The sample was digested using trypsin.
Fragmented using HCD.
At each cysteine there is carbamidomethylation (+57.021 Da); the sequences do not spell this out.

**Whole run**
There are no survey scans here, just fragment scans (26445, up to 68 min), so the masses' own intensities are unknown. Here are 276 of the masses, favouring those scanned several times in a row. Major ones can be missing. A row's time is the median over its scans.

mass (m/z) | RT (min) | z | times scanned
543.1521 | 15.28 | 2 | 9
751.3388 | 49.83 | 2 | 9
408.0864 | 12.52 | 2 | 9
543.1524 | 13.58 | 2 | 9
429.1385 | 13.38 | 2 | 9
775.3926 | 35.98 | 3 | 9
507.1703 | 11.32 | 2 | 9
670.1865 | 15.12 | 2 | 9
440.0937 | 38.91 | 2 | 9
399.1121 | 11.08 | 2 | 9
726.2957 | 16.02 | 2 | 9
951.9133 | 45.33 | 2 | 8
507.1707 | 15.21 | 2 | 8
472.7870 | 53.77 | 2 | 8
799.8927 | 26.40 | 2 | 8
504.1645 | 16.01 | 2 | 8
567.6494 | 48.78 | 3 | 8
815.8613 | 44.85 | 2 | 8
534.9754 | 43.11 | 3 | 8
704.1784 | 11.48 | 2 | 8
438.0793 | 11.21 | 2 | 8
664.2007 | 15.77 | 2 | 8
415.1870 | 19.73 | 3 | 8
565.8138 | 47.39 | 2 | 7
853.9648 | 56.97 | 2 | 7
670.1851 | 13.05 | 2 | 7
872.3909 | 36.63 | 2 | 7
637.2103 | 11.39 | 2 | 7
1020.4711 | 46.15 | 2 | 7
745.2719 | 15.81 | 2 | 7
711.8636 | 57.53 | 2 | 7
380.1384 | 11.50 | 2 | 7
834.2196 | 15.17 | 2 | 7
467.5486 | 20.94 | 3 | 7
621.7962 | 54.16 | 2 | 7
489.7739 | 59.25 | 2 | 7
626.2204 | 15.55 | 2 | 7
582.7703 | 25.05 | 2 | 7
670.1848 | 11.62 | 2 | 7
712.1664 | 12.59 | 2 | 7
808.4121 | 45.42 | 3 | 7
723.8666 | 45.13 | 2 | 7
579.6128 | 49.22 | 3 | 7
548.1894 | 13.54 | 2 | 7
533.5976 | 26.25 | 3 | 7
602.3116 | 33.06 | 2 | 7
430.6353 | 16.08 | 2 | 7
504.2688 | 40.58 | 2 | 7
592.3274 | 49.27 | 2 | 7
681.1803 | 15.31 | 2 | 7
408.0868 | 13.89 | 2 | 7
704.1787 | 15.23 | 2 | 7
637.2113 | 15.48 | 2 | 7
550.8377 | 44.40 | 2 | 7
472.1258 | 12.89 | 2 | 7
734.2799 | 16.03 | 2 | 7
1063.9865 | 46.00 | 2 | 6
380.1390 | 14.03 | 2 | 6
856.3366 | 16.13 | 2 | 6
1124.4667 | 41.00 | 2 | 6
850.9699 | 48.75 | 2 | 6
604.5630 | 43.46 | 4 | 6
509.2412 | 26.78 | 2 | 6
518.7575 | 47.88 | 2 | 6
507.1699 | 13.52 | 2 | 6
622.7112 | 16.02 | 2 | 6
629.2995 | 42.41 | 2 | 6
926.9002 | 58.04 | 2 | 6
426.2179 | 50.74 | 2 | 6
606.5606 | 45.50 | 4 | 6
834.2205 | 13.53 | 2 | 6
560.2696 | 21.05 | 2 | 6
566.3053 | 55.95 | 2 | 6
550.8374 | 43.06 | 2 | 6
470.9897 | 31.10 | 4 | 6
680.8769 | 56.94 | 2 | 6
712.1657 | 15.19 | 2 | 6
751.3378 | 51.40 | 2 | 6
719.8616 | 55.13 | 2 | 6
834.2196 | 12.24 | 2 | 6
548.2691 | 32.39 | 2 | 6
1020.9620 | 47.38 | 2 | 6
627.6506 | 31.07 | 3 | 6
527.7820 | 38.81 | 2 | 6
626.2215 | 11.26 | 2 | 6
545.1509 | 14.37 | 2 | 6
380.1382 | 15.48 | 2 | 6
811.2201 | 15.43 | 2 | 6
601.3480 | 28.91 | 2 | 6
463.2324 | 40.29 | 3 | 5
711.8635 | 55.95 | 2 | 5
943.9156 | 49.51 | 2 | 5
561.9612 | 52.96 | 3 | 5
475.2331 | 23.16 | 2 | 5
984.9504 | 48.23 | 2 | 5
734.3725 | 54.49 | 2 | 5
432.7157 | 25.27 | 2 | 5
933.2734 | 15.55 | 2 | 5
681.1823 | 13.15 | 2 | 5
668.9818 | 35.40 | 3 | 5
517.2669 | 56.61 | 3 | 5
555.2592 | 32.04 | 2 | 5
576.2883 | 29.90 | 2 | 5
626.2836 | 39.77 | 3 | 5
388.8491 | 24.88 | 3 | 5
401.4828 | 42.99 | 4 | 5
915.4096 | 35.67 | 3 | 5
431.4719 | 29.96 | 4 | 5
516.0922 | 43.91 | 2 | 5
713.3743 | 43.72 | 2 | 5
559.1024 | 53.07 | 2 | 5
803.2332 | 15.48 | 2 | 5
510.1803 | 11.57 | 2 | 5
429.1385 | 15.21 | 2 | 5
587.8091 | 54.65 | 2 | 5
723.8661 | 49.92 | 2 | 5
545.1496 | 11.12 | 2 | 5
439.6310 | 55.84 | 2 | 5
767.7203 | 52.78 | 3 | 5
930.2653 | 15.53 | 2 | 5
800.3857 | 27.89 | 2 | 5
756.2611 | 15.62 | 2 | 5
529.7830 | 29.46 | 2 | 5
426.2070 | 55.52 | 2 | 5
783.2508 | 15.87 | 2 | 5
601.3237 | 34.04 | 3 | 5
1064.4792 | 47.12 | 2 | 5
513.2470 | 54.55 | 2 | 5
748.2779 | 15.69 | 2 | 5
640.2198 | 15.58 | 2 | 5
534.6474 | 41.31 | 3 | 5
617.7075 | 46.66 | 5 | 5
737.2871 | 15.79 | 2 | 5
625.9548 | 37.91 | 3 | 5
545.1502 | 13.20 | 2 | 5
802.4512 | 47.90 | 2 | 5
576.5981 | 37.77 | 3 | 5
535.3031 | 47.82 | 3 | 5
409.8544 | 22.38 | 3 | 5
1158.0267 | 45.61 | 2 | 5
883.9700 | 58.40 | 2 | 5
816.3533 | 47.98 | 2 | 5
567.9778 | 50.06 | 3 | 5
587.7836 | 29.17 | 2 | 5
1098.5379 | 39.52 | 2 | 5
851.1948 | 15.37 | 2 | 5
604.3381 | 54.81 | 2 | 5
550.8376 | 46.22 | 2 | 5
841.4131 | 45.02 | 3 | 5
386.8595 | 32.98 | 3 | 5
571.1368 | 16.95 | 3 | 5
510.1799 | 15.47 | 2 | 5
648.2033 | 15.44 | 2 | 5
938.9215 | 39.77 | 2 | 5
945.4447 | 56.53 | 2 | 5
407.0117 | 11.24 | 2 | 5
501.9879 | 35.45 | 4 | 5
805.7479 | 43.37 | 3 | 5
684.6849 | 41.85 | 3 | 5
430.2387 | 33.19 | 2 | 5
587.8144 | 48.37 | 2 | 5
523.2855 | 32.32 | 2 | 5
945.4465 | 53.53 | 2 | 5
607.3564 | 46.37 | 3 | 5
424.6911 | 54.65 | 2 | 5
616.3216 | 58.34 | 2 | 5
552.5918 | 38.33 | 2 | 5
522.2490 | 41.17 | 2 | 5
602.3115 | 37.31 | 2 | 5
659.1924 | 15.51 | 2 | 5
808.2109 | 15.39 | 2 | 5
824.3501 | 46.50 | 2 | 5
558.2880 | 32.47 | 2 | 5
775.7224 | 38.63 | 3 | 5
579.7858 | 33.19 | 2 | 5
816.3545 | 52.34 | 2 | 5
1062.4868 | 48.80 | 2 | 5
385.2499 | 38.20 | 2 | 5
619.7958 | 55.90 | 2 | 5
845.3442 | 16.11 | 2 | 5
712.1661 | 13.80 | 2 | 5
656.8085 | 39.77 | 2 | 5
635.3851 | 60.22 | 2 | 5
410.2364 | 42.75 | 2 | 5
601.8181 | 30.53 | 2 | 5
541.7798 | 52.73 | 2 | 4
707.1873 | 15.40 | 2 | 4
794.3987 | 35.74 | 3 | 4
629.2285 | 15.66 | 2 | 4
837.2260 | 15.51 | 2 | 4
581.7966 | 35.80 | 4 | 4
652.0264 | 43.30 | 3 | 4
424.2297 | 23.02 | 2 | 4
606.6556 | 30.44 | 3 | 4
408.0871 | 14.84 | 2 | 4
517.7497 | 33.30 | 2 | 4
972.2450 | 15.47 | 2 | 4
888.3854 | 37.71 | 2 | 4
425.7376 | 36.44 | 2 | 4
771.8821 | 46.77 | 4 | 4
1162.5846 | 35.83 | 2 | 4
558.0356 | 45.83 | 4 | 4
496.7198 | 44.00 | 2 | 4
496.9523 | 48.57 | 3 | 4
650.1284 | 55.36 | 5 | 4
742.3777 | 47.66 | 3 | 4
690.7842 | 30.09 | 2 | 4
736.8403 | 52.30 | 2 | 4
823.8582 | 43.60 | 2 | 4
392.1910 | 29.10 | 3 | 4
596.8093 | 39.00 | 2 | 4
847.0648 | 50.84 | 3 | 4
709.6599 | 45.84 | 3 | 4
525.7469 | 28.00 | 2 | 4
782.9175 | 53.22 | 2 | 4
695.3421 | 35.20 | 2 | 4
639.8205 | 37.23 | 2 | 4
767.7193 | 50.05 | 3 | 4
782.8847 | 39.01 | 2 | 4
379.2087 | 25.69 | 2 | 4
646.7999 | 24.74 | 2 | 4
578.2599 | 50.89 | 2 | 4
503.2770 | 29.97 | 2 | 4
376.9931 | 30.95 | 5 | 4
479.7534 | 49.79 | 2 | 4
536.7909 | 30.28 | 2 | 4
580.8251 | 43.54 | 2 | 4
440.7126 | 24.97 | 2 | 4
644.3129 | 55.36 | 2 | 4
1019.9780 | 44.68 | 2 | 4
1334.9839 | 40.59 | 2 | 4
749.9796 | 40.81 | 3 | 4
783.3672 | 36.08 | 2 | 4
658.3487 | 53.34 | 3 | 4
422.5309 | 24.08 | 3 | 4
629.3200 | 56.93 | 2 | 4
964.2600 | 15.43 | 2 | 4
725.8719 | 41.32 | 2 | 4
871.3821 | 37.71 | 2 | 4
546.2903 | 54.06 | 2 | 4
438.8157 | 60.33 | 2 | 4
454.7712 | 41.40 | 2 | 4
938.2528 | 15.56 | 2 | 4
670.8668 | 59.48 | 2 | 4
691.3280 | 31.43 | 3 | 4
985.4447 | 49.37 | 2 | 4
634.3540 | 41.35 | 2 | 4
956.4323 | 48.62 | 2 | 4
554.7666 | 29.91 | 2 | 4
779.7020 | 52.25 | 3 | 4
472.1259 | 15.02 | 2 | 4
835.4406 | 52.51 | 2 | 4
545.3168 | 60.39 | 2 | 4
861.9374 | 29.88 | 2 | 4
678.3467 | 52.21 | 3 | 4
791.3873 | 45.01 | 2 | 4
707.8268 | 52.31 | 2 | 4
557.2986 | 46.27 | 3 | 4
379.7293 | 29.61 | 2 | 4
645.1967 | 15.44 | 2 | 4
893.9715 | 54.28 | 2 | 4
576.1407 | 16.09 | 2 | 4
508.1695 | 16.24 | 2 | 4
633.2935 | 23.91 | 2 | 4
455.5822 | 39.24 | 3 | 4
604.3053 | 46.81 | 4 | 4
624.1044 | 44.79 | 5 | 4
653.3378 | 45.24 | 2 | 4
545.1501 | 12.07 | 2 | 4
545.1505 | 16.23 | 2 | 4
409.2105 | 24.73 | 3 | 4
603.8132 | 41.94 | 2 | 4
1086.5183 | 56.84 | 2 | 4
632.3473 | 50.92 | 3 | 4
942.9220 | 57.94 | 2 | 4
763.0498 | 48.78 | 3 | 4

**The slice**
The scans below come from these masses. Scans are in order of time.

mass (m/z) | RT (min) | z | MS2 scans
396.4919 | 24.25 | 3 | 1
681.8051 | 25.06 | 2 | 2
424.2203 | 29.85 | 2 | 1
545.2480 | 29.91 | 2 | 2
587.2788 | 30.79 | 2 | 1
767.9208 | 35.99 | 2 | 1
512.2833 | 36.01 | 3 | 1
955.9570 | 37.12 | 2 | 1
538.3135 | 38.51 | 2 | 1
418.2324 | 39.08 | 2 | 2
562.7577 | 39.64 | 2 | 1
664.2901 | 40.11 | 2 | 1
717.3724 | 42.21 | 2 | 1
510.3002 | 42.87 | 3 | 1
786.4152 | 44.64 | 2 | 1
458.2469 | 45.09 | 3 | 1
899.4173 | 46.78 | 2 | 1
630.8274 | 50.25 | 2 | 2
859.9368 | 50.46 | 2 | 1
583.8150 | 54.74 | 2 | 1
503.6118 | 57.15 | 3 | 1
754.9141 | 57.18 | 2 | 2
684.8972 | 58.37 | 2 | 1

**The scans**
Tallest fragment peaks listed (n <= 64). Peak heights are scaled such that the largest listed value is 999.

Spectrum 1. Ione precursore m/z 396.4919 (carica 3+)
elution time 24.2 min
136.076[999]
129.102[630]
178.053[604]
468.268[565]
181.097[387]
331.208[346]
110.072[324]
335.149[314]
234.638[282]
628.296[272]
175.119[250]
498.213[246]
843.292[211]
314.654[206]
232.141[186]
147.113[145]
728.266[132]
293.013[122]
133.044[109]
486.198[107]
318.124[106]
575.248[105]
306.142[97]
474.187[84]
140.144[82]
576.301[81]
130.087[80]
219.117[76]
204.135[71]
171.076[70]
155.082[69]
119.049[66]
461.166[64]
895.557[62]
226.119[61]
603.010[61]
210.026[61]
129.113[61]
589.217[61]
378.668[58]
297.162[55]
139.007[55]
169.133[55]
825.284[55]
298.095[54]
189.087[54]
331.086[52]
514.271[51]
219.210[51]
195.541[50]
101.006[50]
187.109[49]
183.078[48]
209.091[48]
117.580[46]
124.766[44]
Fragment ions: 175.119 y1 +R | 335.149 y2 +C | 498.213 y3 +Y | 728.266 y5 +DD | 843.292 y6 +D | 486.198 y7++ +K | 318.124 y2-NH3 | 825.284 y6-H2O | 189.087 a2 | 129.113 immonium R | 133.044 immonium C(cam) | 136.076 immonium Y
Best match: TDKDDDYCR
Posterior probability: 0.99

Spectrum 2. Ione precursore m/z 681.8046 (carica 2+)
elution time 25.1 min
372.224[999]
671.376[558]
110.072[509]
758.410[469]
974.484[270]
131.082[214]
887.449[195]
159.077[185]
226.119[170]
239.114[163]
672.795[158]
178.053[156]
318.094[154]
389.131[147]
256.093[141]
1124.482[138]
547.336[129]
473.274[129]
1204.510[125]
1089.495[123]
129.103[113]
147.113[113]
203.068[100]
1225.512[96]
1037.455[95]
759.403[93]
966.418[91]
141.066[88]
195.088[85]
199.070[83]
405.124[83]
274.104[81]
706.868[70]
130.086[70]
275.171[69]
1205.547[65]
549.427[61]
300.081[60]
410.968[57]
Fragment ions: 147.113 y1 +K | 275.171 y2 +Q | 372.224 y3 +P | 473.274 y4 +T | 671.376 y6 +PT | 758.410 y7 +S | 887.449 y8 +E | 974.484 y9 +S | 1089.495 y10 +D | 159.077 b2 +AS | 274.104 b3 +D | 389.131 b4 +D | 129.103 y1-H2O | 130.086 y1-NH3 | 141.066 b2-H2O | 256.093 b3-H2O | 131.082 a2 | 672.795 p-H2O++ | 203.068 int(SD) | 226.119 int(PQ) | 300.081 int(SDD-H2O) | 318.094 int(SDD) | 405.124 int(SDDS)
Best match: ASDDSESPTTPQK
Posterior probability: 0.99

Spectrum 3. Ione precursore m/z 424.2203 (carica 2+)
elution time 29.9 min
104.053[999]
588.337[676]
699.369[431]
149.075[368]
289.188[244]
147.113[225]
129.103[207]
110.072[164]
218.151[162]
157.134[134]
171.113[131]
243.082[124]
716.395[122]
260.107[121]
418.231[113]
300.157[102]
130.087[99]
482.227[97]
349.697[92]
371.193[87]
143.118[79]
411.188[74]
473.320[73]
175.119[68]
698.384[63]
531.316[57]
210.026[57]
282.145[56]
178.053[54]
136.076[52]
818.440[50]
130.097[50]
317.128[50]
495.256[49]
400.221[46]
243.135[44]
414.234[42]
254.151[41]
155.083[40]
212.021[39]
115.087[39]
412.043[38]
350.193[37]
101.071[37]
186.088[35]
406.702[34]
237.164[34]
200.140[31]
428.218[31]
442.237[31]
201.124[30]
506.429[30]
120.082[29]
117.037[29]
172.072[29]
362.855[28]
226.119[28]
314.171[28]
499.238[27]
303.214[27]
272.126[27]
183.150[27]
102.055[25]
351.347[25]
Fragment ions: 147.113 y1 +K | 218.151 y2 +A | 289.188 y3 +A | 418.231 y4 +E | 531.316 y5 +L | 588.337 y6 +G | 716.395 y7 +Q | 260.107 b2 +MQ | 317.128 b3 +G | 129.103 y1-H2O | 130.087 y1-NH3 | 200.140 y2-H2O | 201.124 y2-NH3 | 400.221 y4-H2O | 698.384 y7-H2O | 699.369 y7-NH3 | 349.697 y7-H2O++ | 243.082 b2-NH3 | 143.118 int(GL-CO) | 171.113 int(GL) | 186.088 int(QG) | 243.135 int(LE) | 272.126 int(EAA) | 282.145 int(GLE-H2O) | 300.157 int(GLE) | 314.171 int(LEA) | 371.193 int(GLEA) | 428.218 int(QGLE) | 101.071 immonium Q | 102.055 immonium E | 104.053 immonium M
Best match: MQGLEAAK
Posterior probability: 0.99

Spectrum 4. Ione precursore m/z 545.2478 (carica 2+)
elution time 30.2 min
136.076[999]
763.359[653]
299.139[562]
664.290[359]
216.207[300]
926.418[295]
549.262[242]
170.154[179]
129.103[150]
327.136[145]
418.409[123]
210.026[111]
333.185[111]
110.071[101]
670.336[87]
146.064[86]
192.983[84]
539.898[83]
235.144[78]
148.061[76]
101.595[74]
Fragment ions: 333.185 y3 +GTR | 549.262 y5 +SE | 664.290 y6 +D | 763.359 y7 +V | 926.418 y8 +Y | 327.136 b2 +YY | 299.139 a2 | 136.076 immonium Y
Best match: YYVDSEGTR
Posterior probability: 0.99

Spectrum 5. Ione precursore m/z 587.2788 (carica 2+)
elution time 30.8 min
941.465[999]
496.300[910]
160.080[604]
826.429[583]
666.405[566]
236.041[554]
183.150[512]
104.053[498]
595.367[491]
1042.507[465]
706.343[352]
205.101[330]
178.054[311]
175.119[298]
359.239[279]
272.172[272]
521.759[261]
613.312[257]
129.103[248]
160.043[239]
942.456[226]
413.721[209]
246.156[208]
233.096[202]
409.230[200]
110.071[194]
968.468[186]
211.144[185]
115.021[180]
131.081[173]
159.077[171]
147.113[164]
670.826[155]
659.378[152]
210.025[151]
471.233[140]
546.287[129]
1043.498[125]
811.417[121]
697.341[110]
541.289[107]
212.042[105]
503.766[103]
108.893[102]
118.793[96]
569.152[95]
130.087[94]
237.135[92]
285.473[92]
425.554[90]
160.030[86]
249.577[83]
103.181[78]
Fragment ions: 175.119 y1 +R | 246.156 y2 +A | 359.239 y3 +L | 496.300 y4 +H | 595.367 y5 +V | 666.405 y6 +A | 826.429 y7 +C | 413.721 y7++ | 941.465 y8 +D | 471.233 y8++ | 1042.507 y9 +T | 521.759 y9++ | 233.096 b2 +MT | 205.101 a2 | 237.135 int(VH) | 104.053 immonium M | 110.071 immonium H
Best match: MTDCAVHLAR
Posterior probability: 0.99

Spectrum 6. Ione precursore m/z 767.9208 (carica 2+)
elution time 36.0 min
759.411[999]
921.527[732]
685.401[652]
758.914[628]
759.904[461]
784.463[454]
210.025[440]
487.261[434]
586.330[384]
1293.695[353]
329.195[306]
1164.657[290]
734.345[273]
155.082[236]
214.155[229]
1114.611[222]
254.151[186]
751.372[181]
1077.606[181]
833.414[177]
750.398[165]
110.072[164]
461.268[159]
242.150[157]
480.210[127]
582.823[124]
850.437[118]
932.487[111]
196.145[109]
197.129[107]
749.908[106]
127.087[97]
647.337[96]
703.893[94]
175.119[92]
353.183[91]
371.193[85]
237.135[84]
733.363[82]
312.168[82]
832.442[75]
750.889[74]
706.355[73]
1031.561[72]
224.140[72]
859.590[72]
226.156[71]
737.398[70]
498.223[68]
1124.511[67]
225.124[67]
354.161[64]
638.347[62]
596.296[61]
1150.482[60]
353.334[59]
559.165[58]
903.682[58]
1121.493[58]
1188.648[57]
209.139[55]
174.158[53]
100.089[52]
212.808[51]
Fragment ions: 175.119 y1 +R | 329.195 y3 +PG | 487.261 y5 +GT | 586.330 y6 +V | 685.401 y7 +V | 784.463 y8 +V | 921.527 y9 +H | 461.268 y9++ | 1077.606 y11 +GV | 1164.657 y12 +S | 582.823 y12++ | 1293.695 y13 +E | 647.337 y13++ | 703.893 y14++ +L | 242.150 b2 +QL | 371.193 b3 +E | 751.372 b7 | 850.437 b8 +V | 312.168 y3-NH3 | 638.347 y13-H2O++ | 224.140 b2-H2O | 225.124 b2-NH3 | 353.183 b3-H2O | 354.161 b3-NH3 | 498.223 b5-NH3 | 596.296 b6-H2O | 733.363 b7-H2O | 734.345 b7-NH3 | 832.442 b8-H2O | 833.414 b8-NH3 | 932.487 b9-NH3 | 1031.561 b10-NH3 | 1188.648 b12-H2O | 214.155 a2 | 758.914 p-H2O++ | 759.411 p-NH3++ | 127.087 int(PG-CO) | 155.082 int(PG) | 209.139 int(VH-CO) | 237.135 int(VH) | 110.072 immonium H
Best match: QLESGVHVVVGTPGR
Posterior probability: 0.99

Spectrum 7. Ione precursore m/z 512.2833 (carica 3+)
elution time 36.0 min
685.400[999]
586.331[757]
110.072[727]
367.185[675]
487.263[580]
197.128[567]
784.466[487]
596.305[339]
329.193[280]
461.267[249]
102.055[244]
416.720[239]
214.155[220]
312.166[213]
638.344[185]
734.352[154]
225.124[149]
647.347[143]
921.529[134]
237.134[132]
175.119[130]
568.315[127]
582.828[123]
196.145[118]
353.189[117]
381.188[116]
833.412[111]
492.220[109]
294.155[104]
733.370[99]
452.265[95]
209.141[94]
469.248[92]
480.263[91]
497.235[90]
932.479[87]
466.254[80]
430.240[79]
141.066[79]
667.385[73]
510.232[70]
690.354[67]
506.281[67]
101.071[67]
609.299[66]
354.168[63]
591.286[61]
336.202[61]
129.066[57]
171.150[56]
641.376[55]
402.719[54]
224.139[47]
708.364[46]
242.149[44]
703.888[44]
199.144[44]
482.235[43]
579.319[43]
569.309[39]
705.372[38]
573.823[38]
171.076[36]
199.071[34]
Same neutral mass as scan 6, in a different charge state and at about the same time. Shared peaks include scan 6's y6, y7, y8, y9, y9++, y12++, y13++ and y14++.
Fragment ions: 175.119 y1 +R | 329.193 y3 +PG | 430.240 y4 +T | 487.263 y5 +G | 586.331 y6 +V | 685.400 y7 +V | 784.466 y8 +V | 921.529 y9 +H | 461.267 y9++ | 582.828 y12++ +SGV | 647.347 y13++ +E | 703.888 y14++ +L | 242.149 b2 +QL | 312.166 y3-NH3 | 469.248 y5-H2O | 568.315 y6-H2O | 569.309 y6-NH3 | 667.385 y7-H2O | 452.265 y9-H2O++ | 573.823 y12-H2O++ | 638.344 y13-H2O++ | 224.139 b2-H2O | 225.124 b2-NH3 | 354.168 b3-NH3 | 497.235 b5-H2O | 596.305 b6-H2O | 734.352 b7-NH3 | 367.185 b7-H2O++ | 833.412 b8-NH3 | 416.720 b8-H2O++ | 932.479 b9-NH3 | 466.254 b9-H2O++ | 101.071 a1 | 214.155 a2 | 506.281 p-H2O+++ | 171.150 int(VV-CO) | 199.144 int(VV) | 209.141 int(VH-CO) | 237.134 int(VH) | 294.155 int(GVH) | 336.202 int(VHV) | 381.188 int(SGVH) | 102.055 immonium E | 110.072 immonium H
Best match: QLESGVHVVVGTPGR
Posterior probability: 0.99

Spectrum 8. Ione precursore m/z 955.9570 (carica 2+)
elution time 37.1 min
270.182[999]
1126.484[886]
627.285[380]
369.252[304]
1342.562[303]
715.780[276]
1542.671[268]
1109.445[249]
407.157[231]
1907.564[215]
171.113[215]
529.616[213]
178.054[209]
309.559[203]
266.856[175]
Fragment ions: 627.285 y5 | 1126.484 y10 | 1342.562 y12 +SE | 1542.671 y14 +LS | 171.113 b2 +GL | 270.182 b3 +V | 369.252 b4 +V | 1109.445 y10-NH3
Best match: GLVVLSSEPGETDHNNDK
Posterior probability: 0.90

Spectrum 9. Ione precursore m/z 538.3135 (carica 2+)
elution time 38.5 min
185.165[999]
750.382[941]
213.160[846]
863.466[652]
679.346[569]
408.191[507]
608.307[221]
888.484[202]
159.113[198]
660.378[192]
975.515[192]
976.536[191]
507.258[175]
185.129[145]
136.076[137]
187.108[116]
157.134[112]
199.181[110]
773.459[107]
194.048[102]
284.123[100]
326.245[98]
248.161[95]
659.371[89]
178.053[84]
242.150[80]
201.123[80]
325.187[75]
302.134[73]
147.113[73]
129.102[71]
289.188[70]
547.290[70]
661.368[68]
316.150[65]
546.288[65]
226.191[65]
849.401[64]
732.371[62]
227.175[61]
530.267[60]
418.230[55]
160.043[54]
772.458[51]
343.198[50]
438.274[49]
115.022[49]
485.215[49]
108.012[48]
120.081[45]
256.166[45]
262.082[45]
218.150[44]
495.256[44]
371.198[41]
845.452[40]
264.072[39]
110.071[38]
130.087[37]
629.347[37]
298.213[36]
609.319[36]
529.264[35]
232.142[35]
Fragment ions: 147.113 y1 +K | 248.161 y2 +T | 408.191 y3 +C | 507.258 y4 +V | 608.307 y5 +T | 679.346 y6 +A | 750.382 y7 +A | 863.466 y8 +I | 213.160 b2 +VL | 326.245 b3 +I | 129.102 y1-H2O | 130.087 y1-NH3 | 732.371 y7-H2O | 845.452 y8-H2O | 185.165 a2 | 157.134 int(IA-CO) | 185.129 int(IA) | 199.181 int(LI-CO) | 201.123 int(TV) | 227.175 int(LI) | 256.166 int(IAA) | 298.213 int(LIA) | 343.198 int(AATV)
Best match: VLIAATVCTK
Posterior probability: 0.99
Another precursor seems to contribute: VSDILQEAAK (2+, m/z 537.30): 187.108 b2 | 218.150 y2 | 289.188 y3 | 302.134 b3 | 418.230 y4 | 546.288 y5 | 659.371 y6 | 772.458 y7

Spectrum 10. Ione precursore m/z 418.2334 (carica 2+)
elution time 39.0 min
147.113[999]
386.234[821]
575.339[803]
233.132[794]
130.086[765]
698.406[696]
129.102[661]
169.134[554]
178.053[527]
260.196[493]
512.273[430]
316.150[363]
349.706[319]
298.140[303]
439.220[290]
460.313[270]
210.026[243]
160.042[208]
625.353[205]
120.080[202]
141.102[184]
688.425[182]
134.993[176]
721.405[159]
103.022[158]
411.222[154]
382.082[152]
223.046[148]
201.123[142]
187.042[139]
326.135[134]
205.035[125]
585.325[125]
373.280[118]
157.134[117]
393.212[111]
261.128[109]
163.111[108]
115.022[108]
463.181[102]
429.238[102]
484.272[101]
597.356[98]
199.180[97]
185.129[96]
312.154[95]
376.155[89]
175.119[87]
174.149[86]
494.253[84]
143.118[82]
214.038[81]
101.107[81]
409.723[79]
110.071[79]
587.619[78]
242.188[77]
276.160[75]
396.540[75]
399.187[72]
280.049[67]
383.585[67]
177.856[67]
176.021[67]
Fragment ions: 147.113 y1 +K | 260.196 y2 +L | 373.280 y3 +L | 460.313 y4 +S | 575.339 y5 +D | 688.425 y6 +I | 261.128 b2 +M(ox)I | 376.155 b3 +D | 463.181 b4 +S | 129.102 y1-H2O | 130.086 y1-NH3 | 242.188 y2-H2O | 312.154 b3-CH4SO | 399.187 b4-CH4SO | 512.273 b5-CH4SO | 625.353 b6-CH4SO | 233.132 a2 | 386.234 p-CH4SO++ | 409.723 p-NH3++ | 298.140 int(IDS-H2O) | 316.150 int(IDS) | 101.107 immonium K
Best match: M(ox)IDSLLK
Posterior probability: 0.99

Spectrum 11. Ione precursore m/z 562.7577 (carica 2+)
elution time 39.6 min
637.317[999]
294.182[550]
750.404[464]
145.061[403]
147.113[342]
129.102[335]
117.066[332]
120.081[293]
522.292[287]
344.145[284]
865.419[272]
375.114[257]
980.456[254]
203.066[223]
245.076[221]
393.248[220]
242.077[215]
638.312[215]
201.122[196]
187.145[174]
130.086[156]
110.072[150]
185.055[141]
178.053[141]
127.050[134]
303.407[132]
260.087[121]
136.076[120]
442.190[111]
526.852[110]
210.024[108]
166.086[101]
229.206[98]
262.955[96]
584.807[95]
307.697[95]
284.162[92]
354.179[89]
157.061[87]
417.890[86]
Fragment ions: 147.113 y1 +K | 294.182 y2 +F | 393.248 y3 +V | 522.292 y4 +E | 637.317 y5 +N(deam) | 750.404 y6 +I | 865.419 y7 +D | 980.456 y8 +D | 145.061 b2 +GS | 260.087 b3 +D | 375.114 b4 +D | 129.102 y1-H2O | 130.086 y1-NH3 | 127.050 b2-H2O | 242.077 b3-H2O | 117.066 a2 | 185.055 int(SD-H2O) | 203.066 int(SD) | 245.076 int(N(deam)E) | 344.145 int(DDI) | 120.081 immonium F
Best match: GSDDIN(deam)EVFK
Posterior probability: 0.99

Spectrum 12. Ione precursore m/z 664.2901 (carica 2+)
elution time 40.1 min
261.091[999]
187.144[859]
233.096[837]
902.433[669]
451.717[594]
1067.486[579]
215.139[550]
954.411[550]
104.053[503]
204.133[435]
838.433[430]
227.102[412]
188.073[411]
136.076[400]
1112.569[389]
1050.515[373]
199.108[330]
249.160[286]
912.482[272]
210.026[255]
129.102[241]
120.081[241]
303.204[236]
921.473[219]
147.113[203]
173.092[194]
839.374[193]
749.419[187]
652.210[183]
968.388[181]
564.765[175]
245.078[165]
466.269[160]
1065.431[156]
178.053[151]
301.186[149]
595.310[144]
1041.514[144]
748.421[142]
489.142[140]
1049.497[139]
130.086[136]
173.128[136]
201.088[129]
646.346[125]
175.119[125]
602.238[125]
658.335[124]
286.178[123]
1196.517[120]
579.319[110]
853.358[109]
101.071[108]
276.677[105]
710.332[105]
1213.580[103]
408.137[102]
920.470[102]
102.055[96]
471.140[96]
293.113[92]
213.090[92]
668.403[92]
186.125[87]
Fragment ions: 147.113 y1 +K | 204.133 y2 +G | 303.204 y3 +V | 466.269 y4 +Y | 595.310 y5 +E | 710.332 y6 +D | 839.374 y7 +E | 954.411 y8 +D | 1067.486 y9 +I | 1196.517 y10 +E | 261.091 b2 +ME | 129.102 y1-H2O | 130.086 y1-NH3 | 186.125 y2-H2O | 286.178 y3-NH3 | 1049.497 y9-H2O | 233.096 a2 | 408.137 int(DEY) | 102.055 immonium E | 104.053 immonium M | 136.076 immonium Y
Best match: MEIDEDEYVGK
Posterior probability: 0.99

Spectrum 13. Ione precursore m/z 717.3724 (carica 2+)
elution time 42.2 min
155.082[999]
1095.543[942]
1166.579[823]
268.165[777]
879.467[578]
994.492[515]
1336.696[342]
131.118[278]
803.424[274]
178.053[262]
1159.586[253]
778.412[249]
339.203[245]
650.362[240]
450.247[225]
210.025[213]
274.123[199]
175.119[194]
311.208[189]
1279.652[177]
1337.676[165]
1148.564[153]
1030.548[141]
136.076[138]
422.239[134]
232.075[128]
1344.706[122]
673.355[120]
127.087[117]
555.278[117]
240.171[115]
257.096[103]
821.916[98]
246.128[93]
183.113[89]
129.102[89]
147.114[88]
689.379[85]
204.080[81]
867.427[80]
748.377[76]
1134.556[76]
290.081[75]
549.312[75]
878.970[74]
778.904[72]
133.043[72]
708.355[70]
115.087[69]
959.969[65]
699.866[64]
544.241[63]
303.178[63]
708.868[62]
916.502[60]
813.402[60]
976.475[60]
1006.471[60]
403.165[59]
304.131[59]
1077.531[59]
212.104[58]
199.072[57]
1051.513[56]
Fragment ions: 175.119 y1 +R | 303.178 y2 +Q | 450.247 y3 +F | 549.312 y4 +V | 650.362 y5 +T | 778.412 y6 +Q | 879.467 y7 +T | 994.492 y8 +D | 1095.543 y9 +T | 1166.579 y10 +A | 1279.652 y11 +L | 1336.696 y12 +G | 155.082 b2 +PG | 268.165 b3 +L | 339.203 b4 +A | 555.278 b6 +TD | 976.475 y8-H2O | 1077.531 y9-H2O | 1148.564 y10-H2O | 422.239 b5-H2O | 867.427 b9-H2O | 127.087 a2 | 240.171 a3 | 311.208 a4 | 708.868 p-NH3++
Best match: PGLATDTQTVFQR
Posterior probability: 0.99

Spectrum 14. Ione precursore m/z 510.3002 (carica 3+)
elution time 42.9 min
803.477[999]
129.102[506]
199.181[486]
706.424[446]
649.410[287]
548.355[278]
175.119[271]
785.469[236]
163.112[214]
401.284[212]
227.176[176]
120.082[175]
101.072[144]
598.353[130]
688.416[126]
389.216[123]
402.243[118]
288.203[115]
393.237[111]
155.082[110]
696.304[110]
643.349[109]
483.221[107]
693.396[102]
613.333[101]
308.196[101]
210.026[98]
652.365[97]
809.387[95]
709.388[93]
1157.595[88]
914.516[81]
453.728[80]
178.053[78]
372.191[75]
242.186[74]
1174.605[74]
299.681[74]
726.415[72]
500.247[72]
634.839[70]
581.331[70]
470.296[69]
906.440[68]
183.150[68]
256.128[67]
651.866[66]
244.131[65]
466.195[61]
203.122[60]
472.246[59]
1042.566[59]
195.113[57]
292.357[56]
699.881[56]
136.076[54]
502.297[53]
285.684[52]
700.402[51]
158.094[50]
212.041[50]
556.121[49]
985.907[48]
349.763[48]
Fragment ions: 175.119 y1 +R | 288.203 y2 +L | 401.284 y3 +L | 548.355 y4 +F | 649.410 y5 +T | 706.424 y6 +G | 803.477 y7 +P | 402.243 y7++ | 1174.605 y10 +DQQ | 651.866 y11++ +K | 227.176 b2 +LL | 470.296 b4 +KD | 598.353 b5 +Q | 299.681 b5++ | 726.415 b6 +Q | 158.094 y1-NH3 | 688.416 y6-H2O | 785.469 y7-H2O | 393.237 y7-H2O++ | 914.516 y8-NH3 | 1042.566 y9-NH3 | 1157.595 y10-NH3 | 643.349 y11-NH3++ | 699.881 y12-NH3++ | 581.331 b5-NH3 | 709.388 b6-NH3 | 199.181 a2 | 155.082 int(PG) | 242.186 int(LK) | 244.131 int(KD) | 256.128 int(PGT) | 372.191 int(KDQ) | 500.247 int(KDQQ) | 101.072 immonium Q | 120.082 immonium F | 652.365 y11++ M+1
Best match: LLKDQQPGTFLLR
Posterior probability: 0.99

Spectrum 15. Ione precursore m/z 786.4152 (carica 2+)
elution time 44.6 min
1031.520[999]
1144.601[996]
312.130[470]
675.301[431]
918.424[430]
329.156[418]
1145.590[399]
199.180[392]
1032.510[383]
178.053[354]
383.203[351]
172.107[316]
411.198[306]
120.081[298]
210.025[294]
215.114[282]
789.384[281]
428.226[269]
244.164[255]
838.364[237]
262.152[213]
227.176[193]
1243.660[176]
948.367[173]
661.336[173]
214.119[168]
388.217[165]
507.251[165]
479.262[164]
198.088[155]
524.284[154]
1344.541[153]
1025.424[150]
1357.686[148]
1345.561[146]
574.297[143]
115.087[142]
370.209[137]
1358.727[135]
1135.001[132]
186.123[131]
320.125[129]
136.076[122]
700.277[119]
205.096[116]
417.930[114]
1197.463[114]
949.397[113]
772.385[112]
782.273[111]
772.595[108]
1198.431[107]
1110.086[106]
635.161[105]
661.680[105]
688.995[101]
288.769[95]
Fragment ions: 244.164 y2 +PK | 388.217 y4 +GS | 574.297 y5 +W | 661.336 y6 +S | 789.384 y7 +Q | 918.424 y8 +E | 1031.520 y9 +L | 1144.601 y10 +I | 1243.660 y11 +V | 1357.686 y12 +N | 215.114 b2 +GR(cit) | 329.156 b3 +N | 428.226 b4 +V | 370.209 y4-H2O | 507.251 y9-H2O++ | 198.088 b2-NH3 | 312.130 b3-NH3 | 411.198 b4-NH3 | 524.284 b5-NH3 | 186.123 int(NV-CO) | 199.180 int(IL-CO) | 214.119 int(NV) | 227.176 int(IL)
Best match: GR(cit)NVILEQSWGSPK
Posterior probability: 0.90

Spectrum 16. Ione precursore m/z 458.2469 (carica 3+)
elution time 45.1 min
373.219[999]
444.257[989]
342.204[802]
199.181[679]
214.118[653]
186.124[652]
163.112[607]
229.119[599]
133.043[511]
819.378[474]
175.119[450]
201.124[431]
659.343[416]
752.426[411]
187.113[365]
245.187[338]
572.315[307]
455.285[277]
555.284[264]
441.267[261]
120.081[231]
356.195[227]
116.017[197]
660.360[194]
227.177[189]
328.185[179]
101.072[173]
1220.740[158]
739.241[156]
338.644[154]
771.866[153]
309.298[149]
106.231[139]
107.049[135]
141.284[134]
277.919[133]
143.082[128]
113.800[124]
Fragment ions: 175.119 y1 +R | 373.219 y3 +PT | 187.113 y3++ | 444.257 y4 +A | 572.315 y5 +Q | 659.343 y6 +S | 819.378 y7 +C | 227.177 b2 +LL | 342.204 b3 +D | 455.285 b4 +L | 356.195 y3-NH3 | 214.118 y4-NH3++ | 555.284 y5-NH3 | 199.181 a2 | 201.124 int(LD-CO) | 229.119 int(LD) | 328.185 int(DLV) | 101.072 immonium Q | 133.043 immonium C(cam)
Best match: LLDLVCSQAPTR
Posterior probability: 0.99

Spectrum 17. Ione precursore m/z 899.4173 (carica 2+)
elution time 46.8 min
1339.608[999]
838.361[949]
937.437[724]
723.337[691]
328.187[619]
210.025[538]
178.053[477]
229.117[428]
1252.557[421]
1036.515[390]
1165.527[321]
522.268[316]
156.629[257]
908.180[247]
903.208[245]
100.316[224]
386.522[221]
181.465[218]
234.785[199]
Fragment ions: 522.268 y4 | 723.337 y6 +SN | 838.361 y7 +D | 937.437 y8 +V | 1036.515 y9 +V | 1165.527 y10 +E | 1252.557 y11 +S | 1339.608 y12 +S | 229.117 b2 +ID | 328.187 b3 +V
Best match: IDVMSSEVVDSNPYSR
Posterior probability: 0.99

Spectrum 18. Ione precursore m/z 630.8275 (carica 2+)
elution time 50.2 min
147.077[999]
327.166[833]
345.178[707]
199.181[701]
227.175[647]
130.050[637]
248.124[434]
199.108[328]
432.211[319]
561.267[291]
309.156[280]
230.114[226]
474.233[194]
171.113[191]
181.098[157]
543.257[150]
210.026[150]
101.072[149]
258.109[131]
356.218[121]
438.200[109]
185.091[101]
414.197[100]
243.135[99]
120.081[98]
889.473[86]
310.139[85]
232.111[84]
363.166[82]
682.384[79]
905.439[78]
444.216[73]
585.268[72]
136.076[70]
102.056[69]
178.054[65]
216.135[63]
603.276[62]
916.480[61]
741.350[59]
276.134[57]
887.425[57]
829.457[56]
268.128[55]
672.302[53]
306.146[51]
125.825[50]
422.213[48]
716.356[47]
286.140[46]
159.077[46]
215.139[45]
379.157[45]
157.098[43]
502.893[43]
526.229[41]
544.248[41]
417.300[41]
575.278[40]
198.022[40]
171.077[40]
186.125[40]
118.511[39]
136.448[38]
Fragment ions: 147.077 y1 +Q | 248.124 y2 +T | 345.178 y3 +P | 432.211 y4 +S | 905.439 y8 | 227.175 b2 +IL | 356.218 b3 +E | 682.384 b6 +PTQ | 829.457 b7 +F | 916.480 b8 +S | 130.050 y1-NH3 | 230.114 y2-H2O | 327.166 y3-H2O | 414.197 y4-H2O | 561.267 y5-H2O | 887.425 y8-H2O | 199.181 a2 | 157.098 int(SP-CO) | 171.113 int(PT-CO) | 181.098 int(PT-H2O) | 185.091 int(SP) | 199.108 int(PT) | 215.139 int(LE-CO) | 243.135 int(LE) | 268.128 int(SPT-H2O) | 276.134 int(QF) | 286.140 int(SPT) | 363.166 int(QFS) | 474.233 int(PTQF) | 101.072 immonium Q | 102.056 immonium E | 120.081 immonium F
Best match: ILEPTQFSPTQ
Posterior probability: 0.99

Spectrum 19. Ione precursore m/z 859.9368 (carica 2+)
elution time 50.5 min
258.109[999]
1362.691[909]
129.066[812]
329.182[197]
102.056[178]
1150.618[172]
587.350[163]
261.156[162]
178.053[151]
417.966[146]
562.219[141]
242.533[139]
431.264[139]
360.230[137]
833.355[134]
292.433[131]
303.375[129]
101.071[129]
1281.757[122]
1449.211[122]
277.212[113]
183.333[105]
Fragment ions: 261.156 y2 +NK | 360.230 y3 +V | 431.264 y4 +A | 587.350 y6 +GV | 1150.618 y11 | 1362.691 y13 +PD | 129.066 b2 +GA | 258.109 b3 +E | 101.071 a2 | 562.219 int(PDSFD) | 102.056 immonium E
Best match: GAEVPDSFDTLGVAVNK
Posterior probability: 0.99

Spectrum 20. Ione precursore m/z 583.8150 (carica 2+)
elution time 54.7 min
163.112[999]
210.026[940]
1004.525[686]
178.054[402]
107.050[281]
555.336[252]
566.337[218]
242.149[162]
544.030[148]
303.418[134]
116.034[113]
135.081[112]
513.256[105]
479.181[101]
Fragment ions: no assignments
Best match: unidentified

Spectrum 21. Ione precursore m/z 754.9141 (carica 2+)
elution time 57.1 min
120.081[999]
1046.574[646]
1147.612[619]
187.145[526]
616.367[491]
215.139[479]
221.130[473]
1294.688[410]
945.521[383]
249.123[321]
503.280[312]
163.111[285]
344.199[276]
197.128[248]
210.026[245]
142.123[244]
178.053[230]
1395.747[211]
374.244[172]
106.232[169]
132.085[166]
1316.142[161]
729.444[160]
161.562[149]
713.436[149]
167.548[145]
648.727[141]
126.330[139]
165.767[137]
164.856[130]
Fragment ions: 374.244 y3 +NLK | 503.280 y4 +E | 616.367 y5 +L | 729.444 y6 +I | 945.521 y8 +DT | 1046.574 y9 +T | 1147.612 y10 +T | 1294.688 y11 +F | 1395.747 y12 +T | 215.139 b2 +IT | 197.128 b2-H2O | 344.199 b3-H2O | 187.145 a2 | 221.130 int(TF-CO) | 249.123 int(TF) | 120.081 immonium F
Best match: ITFTTDTILENLK
Posterior probability: 0.99

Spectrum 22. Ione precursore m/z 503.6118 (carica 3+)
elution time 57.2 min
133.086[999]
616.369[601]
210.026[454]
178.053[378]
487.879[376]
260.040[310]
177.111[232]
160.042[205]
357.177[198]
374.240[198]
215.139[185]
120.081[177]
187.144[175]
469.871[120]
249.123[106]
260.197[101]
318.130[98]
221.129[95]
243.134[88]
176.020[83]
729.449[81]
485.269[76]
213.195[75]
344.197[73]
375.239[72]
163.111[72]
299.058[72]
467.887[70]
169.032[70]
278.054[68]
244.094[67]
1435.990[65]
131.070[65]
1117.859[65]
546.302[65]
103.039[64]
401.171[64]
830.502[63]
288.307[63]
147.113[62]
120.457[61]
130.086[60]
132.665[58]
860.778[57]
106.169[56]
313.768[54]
Same neutral mass as scan 21, at another charge and at about the same time. Recurring here: scan 21's b2, y3, y5 and y6.
Fragment ions: 147.113 y1 +K | 260.197 y2 +L | 374.240 y3 +N | 616.369 y5 +LE | 729.449 y6 +I | 830.502 y7 +T | 215.139 b2 +IT | 130.086 y1-NH3 | 485.269 y4-H2O | 344.197 b3-H2O | 187.144 a2 | 318.130 int(TTD) | 357.177 int(LEN) | 120.081 immonium F
Best match: ITFTTDTILENLK
Posterior probability: 0.99

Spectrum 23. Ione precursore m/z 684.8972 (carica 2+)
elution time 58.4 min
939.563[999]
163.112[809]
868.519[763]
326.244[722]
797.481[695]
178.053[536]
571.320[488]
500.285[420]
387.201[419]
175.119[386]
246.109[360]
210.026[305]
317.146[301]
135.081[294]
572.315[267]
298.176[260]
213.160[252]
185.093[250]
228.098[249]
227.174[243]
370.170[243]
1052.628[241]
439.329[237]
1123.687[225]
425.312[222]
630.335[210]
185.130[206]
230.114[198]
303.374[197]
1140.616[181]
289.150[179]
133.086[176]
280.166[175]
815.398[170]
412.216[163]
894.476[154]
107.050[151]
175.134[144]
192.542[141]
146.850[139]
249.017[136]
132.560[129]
Fragment ions: 175.119 y1 +R | 387.201 y3 +PD | 500.285 y4 +L | 571.320 y5 +A | 797.481 y7 +LL | 868.519 y8 +A | 939.563 y9 +A | 1052.628 y10 +L | 1123.687 y11 +A | 246.109 b3 +SSA | 317.146 b4 +A | 572.315 b7 +LAA | 370.170 y3-NH3 | 228.098 b3-H2O | 412.216 b5-H2O | 289.150 a4 | 185.130 int(AL) | 227.174 int(LL) | 230.114 int(SAA)
Best match: SSAALAALLALPDR
Posterior probability: 0.99

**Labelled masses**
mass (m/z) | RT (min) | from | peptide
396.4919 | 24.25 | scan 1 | TDKDDDYCR
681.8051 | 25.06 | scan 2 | ASDDSESPTTPQK
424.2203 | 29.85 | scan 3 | MQGLEAAK
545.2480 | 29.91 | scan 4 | YYVDSEGTR
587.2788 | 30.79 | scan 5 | MTDCAVHLAR
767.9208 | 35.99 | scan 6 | QLESGVHVVVGTPGR
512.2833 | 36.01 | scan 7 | QLESGVHVVVGTPGR
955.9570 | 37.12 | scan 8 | GLVVLSSEPGETDHNNDK
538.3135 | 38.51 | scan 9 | VLIAATVCTK
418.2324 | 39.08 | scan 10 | M(ox)IDSLLK
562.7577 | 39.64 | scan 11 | GSDDIN(deam)EVFK
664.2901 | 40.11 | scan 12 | MEIDEDEYVGK
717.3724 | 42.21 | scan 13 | PGLATDTQTVFQR
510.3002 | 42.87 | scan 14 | LLKDQQPGTFLLR
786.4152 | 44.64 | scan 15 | GR(cit)NVILEQSWGSPK
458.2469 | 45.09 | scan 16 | LLDLVCSQAPTR
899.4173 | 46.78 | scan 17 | IDVMSSEVVDSNPYSR
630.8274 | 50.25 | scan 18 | ILEPTQFSPTQ
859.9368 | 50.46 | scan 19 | GAEVPDSFDTLGVAVNK
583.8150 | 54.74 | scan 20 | not assigned
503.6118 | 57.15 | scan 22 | ITFTTDTILENLK
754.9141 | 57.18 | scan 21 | ITFTTDTILENLK
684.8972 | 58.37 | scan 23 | SSAALAALLALPDR